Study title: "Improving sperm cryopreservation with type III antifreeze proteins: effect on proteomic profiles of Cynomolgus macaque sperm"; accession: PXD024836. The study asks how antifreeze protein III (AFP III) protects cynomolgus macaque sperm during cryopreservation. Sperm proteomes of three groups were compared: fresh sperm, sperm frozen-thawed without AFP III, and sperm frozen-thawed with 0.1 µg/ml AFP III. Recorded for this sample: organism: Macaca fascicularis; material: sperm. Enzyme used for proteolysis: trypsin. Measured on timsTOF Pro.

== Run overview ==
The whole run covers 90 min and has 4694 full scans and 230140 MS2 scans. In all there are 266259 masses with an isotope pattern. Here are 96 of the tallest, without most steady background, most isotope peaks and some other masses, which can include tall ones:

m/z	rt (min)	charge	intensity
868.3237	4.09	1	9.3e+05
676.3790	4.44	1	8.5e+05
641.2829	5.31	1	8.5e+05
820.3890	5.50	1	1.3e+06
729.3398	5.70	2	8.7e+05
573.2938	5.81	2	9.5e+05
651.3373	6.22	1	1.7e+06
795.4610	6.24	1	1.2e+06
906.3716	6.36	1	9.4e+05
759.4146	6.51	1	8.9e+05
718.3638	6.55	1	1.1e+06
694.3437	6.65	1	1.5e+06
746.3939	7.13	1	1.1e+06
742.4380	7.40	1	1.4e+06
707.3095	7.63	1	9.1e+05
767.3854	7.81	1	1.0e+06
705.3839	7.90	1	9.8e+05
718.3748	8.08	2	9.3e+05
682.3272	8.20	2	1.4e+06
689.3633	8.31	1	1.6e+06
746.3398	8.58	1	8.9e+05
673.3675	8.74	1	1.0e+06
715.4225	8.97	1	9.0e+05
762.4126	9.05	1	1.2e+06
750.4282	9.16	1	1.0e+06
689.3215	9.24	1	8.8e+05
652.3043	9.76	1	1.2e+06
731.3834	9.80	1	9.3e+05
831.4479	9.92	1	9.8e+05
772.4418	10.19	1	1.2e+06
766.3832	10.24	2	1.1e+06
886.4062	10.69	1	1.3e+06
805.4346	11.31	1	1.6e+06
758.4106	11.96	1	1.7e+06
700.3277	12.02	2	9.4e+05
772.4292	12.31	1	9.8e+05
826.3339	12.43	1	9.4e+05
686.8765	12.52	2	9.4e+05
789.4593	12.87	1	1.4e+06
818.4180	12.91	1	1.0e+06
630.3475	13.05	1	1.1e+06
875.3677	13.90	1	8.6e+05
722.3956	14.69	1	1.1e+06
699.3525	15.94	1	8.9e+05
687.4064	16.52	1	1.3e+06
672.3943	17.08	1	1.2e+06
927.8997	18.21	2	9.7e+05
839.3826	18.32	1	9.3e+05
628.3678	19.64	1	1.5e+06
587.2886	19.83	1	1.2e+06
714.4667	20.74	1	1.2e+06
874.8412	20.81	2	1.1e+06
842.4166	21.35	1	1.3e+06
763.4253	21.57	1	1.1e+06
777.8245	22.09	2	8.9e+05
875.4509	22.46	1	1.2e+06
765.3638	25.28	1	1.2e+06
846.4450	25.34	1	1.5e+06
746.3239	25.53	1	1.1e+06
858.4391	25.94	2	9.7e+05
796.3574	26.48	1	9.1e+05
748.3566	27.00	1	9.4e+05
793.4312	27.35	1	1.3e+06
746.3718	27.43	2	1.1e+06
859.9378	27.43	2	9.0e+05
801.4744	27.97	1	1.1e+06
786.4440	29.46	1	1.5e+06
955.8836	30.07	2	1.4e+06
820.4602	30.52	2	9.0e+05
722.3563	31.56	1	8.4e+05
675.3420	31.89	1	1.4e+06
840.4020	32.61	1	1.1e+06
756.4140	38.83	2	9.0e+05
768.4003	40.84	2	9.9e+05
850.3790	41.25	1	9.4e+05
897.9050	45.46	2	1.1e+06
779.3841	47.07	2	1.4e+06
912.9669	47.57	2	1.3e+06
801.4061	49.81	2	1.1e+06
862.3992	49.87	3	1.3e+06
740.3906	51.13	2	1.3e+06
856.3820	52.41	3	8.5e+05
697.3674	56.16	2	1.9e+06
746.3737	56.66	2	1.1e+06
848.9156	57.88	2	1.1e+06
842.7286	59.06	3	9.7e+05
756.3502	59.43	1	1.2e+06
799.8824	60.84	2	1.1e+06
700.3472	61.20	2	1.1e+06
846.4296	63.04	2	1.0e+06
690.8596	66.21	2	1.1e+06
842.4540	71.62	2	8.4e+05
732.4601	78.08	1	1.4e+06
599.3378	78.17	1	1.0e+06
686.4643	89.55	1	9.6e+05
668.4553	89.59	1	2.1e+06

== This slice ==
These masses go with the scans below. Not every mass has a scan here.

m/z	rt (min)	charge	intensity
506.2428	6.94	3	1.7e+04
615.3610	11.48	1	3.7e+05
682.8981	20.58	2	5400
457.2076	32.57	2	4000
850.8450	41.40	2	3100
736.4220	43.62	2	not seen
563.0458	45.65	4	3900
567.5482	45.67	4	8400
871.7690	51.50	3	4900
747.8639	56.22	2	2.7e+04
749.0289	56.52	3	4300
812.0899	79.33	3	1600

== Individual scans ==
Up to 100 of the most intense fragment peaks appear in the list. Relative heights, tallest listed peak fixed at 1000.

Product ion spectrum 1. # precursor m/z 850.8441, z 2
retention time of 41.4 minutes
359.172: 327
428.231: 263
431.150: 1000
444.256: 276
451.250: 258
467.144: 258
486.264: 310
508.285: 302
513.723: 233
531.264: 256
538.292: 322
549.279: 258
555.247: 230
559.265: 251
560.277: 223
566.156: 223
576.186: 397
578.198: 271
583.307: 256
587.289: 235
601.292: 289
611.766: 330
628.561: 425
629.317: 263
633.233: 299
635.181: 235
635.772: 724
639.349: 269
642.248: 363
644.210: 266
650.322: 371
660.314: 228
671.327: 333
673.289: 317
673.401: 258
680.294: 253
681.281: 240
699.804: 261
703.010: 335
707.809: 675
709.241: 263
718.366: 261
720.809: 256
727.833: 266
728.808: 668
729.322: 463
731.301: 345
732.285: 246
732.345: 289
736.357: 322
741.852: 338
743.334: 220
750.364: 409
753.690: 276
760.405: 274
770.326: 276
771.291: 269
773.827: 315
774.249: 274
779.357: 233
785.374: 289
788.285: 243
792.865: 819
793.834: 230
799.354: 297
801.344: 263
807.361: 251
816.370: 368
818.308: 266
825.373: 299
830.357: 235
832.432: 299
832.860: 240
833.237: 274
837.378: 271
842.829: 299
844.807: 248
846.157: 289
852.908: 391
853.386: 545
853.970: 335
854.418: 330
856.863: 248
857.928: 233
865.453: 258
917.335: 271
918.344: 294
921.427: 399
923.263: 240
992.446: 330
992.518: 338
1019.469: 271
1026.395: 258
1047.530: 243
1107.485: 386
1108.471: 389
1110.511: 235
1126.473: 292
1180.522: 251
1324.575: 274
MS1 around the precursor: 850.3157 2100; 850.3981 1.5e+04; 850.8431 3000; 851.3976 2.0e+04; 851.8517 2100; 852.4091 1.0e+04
Potential peptides: {"DEWYDAHDMSIYR": 0.85}
Labelled peaks:
431.150,b3
538.292,y4
635.772,y10++
709.241,b5
728.808,y11++
917.335,b7
918.344,b7 iso1
921.427,y7
992.446,y8
1107.485,y9

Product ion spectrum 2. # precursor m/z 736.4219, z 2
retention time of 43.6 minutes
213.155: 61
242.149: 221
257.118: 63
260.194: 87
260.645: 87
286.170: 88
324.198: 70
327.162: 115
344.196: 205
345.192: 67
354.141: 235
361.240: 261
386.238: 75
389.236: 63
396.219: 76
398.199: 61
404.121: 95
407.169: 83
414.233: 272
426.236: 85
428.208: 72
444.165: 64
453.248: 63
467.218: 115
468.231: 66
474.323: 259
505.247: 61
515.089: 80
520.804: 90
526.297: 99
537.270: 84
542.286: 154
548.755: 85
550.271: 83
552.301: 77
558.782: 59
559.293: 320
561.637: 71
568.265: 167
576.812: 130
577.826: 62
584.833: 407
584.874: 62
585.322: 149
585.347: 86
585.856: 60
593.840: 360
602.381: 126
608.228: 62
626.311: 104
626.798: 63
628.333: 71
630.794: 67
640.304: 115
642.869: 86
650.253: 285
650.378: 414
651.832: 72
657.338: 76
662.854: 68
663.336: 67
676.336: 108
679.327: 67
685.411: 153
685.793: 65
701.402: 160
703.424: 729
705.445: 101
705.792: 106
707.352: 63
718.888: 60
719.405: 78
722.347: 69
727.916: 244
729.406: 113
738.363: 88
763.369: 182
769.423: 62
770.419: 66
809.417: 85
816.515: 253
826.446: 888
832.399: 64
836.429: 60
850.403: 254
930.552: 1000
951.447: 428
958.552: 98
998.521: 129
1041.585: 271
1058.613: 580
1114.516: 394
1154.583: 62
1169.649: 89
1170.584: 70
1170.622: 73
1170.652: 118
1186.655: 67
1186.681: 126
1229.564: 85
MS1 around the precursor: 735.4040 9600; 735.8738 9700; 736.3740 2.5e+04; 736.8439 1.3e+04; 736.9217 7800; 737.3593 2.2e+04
Potential peptides: {"ATIQQNLTQLTLK": 0.99}
Labelled peaks:
242.149,internal IQ
260.194,y2
286.170,b3
361.240,y3
386.238,a4
396.219,b4-H2O
414.233,b4
474.323,y4
520.804,y9-H2O++
542.286,b5
584.833,y10-H2O++
585.322,y10-NH3++
585.347,y5-NH3
593.840,y10++
602.381,y5
650.378,y11++
685.411,y6-H2O
703.424,y6
727.916,prec-NH3++
769.423,b7
816.515,y7
930.552,y8
998.521,b9
1041.585,y9-NH3
1058.613,y9
1169.649,y10-NH3
1170.652,y10-NH3 iso1
1186.681,y10

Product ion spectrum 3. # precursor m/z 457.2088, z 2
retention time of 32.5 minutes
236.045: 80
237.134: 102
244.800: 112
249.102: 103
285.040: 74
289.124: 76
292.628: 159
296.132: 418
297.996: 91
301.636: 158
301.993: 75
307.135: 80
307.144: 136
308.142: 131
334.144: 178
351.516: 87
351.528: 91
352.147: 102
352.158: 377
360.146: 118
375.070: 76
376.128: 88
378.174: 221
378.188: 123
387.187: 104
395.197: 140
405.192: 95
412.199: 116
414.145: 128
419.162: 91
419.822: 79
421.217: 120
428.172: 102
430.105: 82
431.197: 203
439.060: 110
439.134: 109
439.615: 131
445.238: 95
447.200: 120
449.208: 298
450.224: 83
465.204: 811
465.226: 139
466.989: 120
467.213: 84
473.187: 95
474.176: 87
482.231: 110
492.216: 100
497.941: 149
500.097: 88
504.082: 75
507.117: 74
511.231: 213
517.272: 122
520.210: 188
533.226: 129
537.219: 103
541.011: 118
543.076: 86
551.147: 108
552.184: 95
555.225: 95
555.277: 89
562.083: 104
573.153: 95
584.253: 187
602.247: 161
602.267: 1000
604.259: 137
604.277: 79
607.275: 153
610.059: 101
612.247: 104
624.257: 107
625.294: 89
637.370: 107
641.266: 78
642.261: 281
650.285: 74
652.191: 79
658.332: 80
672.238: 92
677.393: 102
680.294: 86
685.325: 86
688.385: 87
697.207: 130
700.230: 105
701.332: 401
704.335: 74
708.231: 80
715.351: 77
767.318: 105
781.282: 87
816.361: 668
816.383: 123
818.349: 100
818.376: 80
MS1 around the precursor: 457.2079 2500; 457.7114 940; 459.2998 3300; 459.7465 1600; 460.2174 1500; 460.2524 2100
Potential peptides: {"PDVHSAC(+57.02)K": 0.99}
Labelled peaks:
292.628,y5-H2O++
296.132,internal HSA
301.636,y5++
307.144,y2
352.158,internal DVH
378.174,y3
395.197,internal VHSA
421.217,a4
431.197,b4-H2O
447.200,y4-H2O
449.208,b4
465.204,y4
584.253,y5-H2O
602.267,y5
607.275,b6
701.332,y6
767.318,b7
816.361,y7

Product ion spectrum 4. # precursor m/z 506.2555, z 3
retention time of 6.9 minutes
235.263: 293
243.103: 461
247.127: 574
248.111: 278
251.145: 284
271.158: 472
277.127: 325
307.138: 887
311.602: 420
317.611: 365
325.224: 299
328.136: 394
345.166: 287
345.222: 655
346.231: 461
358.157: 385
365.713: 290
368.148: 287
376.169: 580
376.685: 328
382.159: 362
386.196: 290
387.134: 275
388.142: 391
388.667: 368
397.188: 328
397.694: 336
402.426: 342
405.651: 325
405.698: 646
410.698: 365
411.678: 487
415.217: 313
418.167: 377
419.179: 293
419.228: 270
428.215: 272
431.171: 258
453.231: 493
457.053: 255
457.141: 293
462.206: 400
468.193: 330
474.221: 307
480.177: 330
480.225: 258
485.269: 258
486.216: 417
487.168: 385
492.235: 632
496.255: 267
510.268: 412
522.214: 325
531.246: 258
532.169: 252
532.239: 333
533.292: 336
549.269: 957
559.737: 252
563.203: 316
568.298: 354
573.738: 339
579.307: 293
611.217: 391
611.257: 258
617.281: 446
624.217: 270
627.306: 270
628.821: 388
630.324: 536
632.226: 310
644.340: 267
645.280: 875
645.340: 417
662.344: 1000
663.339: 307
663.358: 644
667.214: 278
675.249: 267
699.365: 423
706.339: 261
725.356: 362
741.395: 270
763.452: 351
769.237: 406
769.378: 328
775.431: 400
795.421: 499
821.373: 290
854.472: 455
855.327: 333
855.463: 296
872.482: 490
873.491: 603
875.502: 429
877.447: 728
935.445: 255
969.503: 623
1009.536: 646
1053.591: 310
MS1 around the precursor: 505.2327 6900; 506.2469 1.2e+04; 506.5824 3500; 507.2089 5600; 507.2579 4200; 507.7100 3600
Potential peptides: {"NQQHHPLLLEC(+57.02)K": 0.99}
Labelled peaks:
243.103,b2
307.138,y2
418.167,y3-H2O
428.215,b7++
531.246,y4-H2O
532.239,y4-NH3
549.269,y4
617.281,a5
628.821,y10-H2O++
644.340,y5-H2O
645.280,b5
645.340,y5-NH3
662.344,y5
775.431,y6
854.472,y7-H2O
855.463,y7-NH3
872.482,y7
1009.536,y8

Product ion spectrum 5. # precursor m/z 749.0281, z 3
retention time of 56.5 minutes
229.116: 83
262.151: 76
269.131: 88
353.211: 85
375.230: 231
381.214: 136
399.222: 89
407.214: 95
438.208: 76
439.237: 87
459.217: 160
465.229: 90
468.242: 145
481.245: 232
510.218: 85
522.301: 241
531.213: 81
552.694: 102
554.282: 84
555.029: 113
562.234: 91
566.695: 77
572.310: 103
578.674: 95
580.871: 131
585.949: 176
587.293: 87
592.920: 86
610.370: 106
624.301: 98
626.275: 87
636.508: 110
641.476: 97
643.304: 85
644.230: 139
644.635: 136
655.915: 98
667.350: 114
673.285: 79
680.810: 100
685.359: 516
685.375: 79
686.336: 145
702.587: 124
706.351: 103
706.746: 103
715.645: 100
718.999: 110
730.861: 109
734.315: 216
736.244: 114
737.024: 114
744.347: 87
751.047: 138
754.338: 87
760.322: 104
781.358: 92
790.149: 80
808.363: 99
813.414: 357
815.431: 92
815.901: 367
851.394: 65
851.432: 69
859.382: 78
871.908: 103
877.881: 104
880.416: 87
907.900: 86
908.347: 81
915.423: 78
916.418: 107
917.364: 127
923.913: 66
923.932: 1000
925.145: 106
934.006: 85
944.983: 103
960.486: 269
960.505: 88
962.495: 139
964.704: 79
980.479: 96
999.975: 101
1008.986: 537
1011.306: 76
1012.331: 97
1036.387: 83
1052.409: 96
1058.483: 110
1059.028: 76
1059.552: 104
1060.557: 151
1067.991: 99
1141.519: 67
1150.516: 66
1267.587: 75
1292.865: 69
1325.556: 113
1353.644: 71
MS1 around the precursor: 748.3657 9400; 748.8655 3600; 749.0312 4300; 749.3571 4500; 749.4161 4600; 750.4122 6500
Potential peptides: {"EVGISEGNRDEVFQYFISR": 0.99}
Labelled peaks:
229.116,b2
262.151,y2
375.230,y3
381.214,b4-H2O
399.222,b4
407.214,y6++
468.242,b5-H2O
522.301,y4
643.304,b12++
667.350,y5-H2O
685.359,y5
813.414,y6
815.901,y13++
871.908,y14-NH3++
880.416,y14++
915.423,y15-NH3++
923.932,y15++
960.486,y7
980.479,y16++
999.975,y17-H2O++
1008.986,y17++
1059.552,y8
1267.587,b12-H2O

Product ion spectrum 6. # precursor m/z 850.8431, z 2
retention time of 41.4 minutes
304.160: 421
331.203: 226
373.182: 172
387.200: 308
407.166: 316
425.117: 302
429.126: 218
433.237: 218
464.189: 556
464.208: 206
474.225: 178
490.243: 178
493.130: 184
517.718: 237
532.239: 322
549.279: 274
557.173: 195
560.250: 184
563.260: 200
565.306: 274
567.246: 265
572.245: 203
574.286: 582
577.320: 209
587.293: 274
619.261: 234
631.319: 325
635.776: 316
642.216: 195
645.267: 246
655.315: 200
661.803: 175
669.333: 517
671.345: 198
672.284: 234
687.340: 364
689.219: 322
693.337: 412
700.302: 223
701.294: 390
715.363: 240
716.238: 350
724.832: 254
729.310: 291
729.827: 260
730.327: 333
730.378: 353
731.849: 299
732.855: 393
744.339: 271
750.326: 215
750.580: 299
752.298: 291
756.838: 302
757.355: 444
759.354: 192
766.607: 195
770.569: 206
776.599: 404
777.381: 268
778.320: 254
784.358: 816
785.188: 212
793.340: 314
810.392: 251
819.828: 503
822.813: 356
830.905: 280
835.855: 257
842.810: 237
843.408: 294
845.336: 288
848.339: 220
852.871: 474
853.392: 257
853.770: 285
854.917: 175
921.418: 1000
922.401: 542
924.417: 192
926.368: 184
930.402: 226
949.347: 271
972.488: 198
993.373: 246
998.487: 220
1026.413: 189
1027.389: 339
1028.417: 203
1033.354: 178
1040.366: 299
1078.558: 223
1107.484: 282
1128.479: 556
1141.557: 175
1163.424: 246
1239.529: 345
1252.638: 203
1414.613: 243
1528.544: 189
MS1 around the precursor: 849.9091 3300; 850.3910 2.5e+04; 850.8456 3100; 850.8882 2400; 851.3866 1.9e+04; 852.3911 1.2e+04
Same precursor as scan 1 and at about the same time. Recurring here: that scan's y7, y9 and y10++.
Potential peptides: {"DEWYDAHDMSIYR": 0.75}
Labelled peaks:
635.776,y10++
669.333,y5
784.358,y6
793.340,y12++
921.418,y7
1107.484,y9
1163.424,b9

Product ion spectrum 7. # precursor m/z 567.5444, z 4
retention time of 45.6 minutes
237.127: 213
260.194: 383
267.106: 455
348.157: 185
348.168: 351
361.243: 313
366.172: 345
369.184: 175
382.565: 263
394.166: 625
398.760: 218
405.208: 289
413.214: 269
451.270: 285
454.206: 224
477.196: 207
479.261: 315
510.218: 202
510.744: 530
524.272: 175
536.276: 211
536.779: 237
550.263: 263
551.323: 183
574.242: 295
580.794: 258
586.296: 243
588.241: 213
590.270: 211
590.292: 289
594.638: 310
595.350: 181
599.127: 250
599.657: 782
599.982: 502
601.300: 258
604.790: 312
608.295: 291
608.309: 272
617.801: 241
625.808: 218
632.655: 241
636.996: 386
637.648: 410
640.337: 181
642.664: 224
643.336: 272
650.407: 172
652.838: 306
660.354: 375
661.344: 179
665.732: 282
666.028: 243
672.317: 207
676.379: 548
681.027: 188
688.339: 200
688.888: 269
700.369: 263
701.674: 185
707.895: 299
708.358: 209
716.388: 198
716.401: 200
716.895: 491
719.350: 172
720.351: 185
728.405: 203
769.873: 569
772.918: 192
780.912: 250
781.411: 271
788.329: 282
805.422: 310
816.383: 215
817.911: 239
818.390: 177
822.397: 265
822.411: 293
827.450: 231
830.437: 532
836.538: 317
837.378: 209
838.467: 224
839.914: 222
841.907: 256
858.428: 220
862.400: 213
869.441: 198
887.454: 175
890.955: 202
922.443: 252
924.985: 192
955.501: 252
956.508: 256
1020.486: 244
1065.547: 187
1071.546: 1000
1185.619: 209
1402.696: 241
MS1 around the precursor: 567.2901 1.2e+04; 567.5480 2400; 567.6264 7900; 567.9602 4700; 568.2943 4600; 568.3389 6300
Potential peptides: {"EVLEHVEPLRPYESLDTLK": 0.99}
Labelled peaks:
260.194,y2
361.243,y3
524.272,y9-H2O++
590.292,b5-H2O
599.657,y15+++
608.309,b5
642.664,y16+++
676.379,y6
707.895,y12-NH3++
716.401,y12++
780.912,y13++
781.411,y13++ iso1
805.422,y7
818.390,b7-H2O
830.437,y14++
839.914,b14++
887.454,b15-H2O++
1065.547,y9
1185.619,b10-NH3

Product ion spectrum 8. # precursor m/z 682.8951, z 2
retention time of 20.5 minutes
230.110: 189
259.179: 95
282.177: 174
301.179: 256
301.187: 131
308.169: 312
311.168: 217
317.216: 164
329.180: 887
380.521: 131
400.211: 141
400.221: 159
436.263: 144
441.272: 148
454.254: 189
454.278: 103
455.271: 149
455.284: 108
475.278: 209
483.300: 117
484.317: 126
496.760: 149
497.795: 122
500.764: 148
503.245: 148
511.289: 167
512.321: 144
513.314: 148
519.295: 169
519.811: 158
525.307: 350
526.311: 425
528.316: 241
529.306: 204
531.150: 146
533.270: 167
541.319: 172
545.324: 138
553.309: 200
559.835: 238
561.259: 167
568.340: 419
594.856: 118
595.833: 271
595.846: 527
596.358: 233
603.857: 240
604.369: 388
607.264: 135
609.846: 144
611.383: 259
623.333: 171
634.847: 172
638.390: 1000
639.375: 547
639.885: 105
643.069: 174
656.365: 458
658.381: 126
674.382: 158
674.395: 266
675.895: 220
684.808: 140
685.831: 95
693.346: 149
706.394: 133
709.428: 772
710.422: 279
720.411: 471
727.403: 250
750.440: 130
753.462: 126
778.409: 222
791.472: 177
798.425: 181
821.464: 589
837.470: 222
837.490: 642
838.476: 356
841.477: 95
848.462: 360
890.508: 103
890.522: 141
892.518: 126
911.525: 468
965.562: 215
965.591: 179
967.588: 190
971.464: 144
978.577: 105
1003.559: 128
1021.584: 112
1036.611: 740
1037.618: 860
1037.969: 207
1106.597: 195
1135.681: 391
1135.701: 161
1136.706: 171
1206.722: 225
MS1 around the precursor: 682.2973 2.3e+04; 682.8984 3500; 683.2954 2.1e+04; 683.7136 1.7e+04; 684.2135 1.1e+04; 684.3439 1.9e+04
Potential peptides: {"SAAVAKQALAHGLK": 0.99}
Labelled peaks:
230.110,b3
301.187,a4
308.169,internal HGL
311.168,b4-H2O
317.216,y3
329.180,b4
400.221,b5
436.263,y4-H2O
454.278,y4
483.300,y9++
511.289,b6-NH3
525.307,y5
528.316,b6
553.309,b12++
559.835,y11-NH3++
568.340,y11++
603.857,y12++
609.846,b13++
638.390,y6
639.375,y13++
656.365,b7
674.395,prec-NH3++
709.428,y7
727.403,b8
837.490,y8
911.525,b10
965.591,y9
1036.611,y10
1037.618,y10 iso1
1135.701,y11
1136.706,y11 iso1
1206.722,y12

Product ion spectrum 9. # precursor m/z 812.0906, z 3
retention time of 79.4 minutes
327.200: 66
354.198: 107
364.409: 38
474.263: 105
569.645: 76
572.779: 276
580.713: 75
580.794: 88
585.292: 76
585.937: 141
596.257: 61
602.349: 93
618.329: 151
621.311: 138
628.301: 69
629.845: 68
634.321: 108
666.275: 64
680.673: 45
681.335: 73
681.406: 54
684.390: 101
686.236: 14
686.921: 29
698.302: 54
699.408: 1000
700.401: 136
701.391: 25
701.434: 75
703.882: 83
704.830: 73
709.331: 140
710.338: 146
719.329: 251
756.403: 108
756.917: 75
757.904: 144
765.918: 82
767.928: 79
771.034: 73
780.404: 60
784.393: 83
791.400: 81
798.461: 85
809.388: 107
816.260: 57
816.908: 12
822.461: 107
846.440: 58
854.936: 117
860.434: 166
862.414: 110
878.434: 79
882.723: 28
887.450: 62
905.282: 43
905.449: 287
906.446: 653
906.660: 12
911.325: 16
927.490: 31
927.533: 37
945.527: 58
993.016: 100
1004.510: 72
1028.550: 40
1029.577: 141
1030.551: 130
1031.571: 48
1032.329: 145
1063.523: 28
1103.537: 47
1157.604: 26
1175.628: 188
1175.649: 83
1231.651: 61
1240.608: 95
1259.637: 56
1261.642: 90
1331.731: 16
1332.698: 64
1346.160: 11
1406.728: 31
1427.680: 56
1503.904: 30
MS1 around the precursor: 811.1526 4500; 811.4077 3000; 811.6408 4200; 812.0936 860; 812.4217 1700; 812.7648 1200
Potential peptides: {"PPTGPGMAPVPTGVFTDIPISNIR": 0.85}
Labelled peaks:
602.349,y5
681.335,a8
681.406,y6-H2O
699.408,y6
709.331,b8
756.403,y14-H2O++
756.917,y14-NH3++
887.450,b10-H2O
905.449,b10
927.533,y8
993.016,y19++
1028.550,y9
1103.537,b12
1157.604,y10-H2O
1175.649,y10
1231.651,a14
1259.637,b14
1331.731,y12
1406.728,b15

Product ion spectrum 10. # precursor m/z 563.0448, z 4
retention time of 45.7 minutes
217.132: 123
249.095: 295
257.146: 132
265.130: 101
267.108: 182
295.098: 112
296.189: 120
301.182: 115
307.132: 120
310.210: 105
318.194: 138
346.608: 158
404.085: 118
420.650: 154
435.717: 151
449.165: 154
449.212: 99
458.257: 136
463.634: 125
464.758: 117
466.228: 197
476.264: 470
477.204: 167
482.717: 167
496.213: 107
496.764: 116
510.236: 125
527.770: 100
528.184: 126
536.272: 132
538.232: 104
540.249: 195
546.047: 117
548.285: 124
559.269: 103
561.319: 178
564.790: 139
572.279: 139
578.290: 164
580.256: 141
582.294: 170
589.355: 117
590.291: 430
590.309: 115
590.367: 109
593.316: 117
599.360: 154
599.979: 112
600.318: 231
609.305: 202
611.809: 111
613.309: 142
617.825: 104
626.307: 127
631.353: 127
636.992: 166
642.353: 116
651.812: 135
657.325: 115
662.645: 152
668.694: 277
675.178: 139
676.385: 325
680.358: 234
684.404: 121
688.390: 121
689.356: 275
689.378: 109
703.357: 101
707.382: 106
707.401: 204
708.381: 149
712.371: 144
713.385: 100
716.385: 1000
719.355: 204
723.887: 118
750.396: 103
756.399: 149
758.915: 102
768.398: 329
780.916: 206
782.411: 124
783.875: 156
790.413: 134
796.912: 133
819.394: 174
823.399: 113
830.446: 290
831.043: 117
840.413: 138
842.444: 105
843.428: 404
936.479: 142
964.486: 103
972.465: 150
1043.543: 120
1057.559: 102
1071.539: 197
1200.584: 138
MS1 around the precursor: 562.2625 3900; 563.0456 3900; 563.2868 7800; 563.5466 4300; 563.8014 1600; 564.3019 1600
Potential peptides: {"(-18.01)-EVLEHVEPLRPYESLDTLK": 0.40}
Labelled peaks:
458.257,y4-H2O
476.264,y4
572.279,b5-H2O
589.355,y5
590.291,b5
676.385,y6
680.358,y17+++
689.356,b6
707.382,y12-H2O++
713.385,y18+++
716.385,y12++
750.396,prec+++
756.399,internal PLRPYE
780.916,y13++
830.446,y14++
936.479,b16-NH3++
1043.543,b18-NH3++

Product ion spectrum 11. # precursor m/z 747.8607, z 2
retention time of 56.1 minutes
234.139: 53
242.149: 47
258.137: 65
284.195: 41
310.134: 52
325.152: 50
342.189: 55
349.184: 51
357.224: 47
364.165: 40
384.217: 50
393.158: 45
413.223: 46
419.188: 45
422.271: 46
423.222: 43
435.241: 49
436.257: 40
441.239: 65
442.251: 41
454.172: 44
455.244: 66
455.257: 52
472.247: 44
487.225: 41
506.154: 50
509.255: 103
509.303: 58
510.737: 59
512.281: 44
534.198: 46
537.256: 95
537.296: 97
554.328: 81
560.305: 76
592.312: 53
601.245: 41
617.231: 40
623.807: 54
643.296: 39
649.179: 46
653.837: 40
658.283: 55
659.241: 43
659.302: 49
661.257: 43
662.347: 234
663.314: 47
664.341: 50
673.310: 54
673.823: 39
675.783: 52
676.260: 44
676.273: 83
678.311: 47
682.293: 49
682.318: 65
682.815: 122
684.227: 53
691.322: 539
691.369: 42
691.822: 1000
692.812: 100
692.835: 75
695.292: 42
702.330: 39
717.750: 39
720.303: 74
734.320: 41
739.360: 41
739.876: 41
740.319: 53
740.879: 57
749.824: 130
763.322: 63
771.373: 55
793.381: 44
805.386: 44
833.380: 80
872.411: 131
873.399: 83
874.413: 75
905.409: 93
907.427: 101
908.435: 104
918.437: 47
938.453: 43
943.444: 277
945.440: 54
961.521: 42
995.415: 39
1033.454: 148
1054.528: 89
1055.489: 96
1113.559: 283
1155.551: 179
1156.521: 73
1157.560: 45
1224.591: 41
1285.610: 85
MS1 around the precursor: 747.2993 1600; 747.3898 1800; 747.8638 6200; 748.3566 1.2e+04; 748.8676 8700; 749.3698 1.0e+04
Potential peptides: {"IPETFNMAEIMAK": 0.99}
Labelled peaks:
349.184,y3
393.158,internal FNM
423.222,b4-H2O
662.347,y6
682.318,y12-H2O++
682.815,y12-NH3++
691.322,y12++
702.330,b6
739.360,prec-NH3++
793.381,y7
805.386,a7
833.380,b7
907.427,y8
908.435,y8 iso1
1033.454,b9
1155.551,y10

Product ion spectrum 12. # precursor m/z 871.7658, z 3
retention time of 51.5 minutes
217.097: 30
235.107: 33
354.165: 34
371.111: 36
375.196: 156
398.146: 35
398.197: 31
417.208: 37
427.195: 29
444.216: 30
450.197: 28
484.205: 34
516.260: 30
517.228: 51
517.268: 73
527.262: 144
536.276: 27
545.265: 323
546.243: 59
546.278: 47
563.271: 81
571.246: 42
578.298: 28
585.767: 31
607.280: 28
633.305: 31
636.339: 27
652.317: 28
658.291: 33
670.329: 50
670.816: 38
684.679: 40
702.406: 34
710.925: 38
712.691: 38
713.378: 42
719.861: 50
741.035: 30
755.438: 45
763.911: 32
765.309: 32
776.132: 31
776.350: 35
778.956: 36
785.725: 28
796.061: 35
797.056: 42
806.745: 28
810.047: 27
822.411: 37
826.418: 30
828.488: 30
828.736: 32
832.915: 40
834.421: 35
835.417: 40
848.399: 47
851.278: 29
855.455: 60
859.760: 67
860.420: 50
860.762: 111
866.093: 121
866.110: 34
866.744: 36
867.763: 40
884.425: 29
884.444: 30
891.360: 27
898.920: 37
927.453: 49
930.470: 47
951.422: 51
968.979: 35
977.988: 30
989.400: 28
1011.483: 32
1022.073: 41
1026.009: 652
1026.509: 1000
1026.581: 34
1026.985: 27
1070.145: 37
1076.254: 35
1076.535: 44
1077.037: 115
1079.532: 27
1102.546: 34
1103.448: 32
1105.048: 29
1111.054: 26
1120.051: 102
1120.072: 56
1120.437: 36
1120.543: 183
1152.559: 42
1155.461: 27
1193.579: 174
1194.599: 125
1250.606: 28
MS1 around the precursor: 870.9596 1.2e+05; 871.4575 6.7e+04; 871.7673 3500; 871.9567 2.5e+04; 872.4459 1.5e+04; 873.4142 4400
Potential peptides: {"LNFSTPTSTNIVSVC(+57.02)HAAGLGPVDR": 0.90}
Labelled peaks:
375.196,b3
444.216,b4-H2O
545.265,b5-H2O
546.243,b5-NH3
563.271,b5
713.378,y7
796.061,y23+++
832.915,y16++
848.399,b8
855.455,y9
866.093,prec-NH3+++
968.979,y19-NH3++
1026.009,y20++
1026.509,y20++ iso1
1026.985,b20-H2O++
1076.535,y21++
1111.054,y22-H2O++
1120.051,y22++
1120.543,y22++ iso1
1152.559,y11
1193.579,y23++
1250.606,y24++

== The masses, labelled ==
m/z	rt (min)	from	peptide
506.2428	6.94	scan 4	NQQHHPLLLEC(+57.02)K
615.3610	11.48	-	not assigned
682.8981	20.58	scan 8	SAAVAKQALAHGLK
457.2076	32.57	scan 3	PDVHSAC(+57.02)K
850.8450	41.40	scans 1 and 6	DEWYDAHDMSIYR
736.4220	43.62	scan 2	ATIQQNLTQLTLK
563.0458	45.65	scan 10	(-18.01)-EVLEHVEPLRPYESLDTLK (only a guess)
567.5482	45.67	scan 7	EVLEHVEPLRPYESLDTLK
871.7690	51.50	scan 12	LNFSTPTSTNIVSVC(+57.02)HAAGLGPVDR
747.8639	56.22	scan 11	IPETFNMAEIMAK
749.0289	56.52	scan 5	EVGISEGNRDEVFQYFISR
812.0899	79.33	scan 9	PPTGPGMAPVPTGVFTDIPISNIR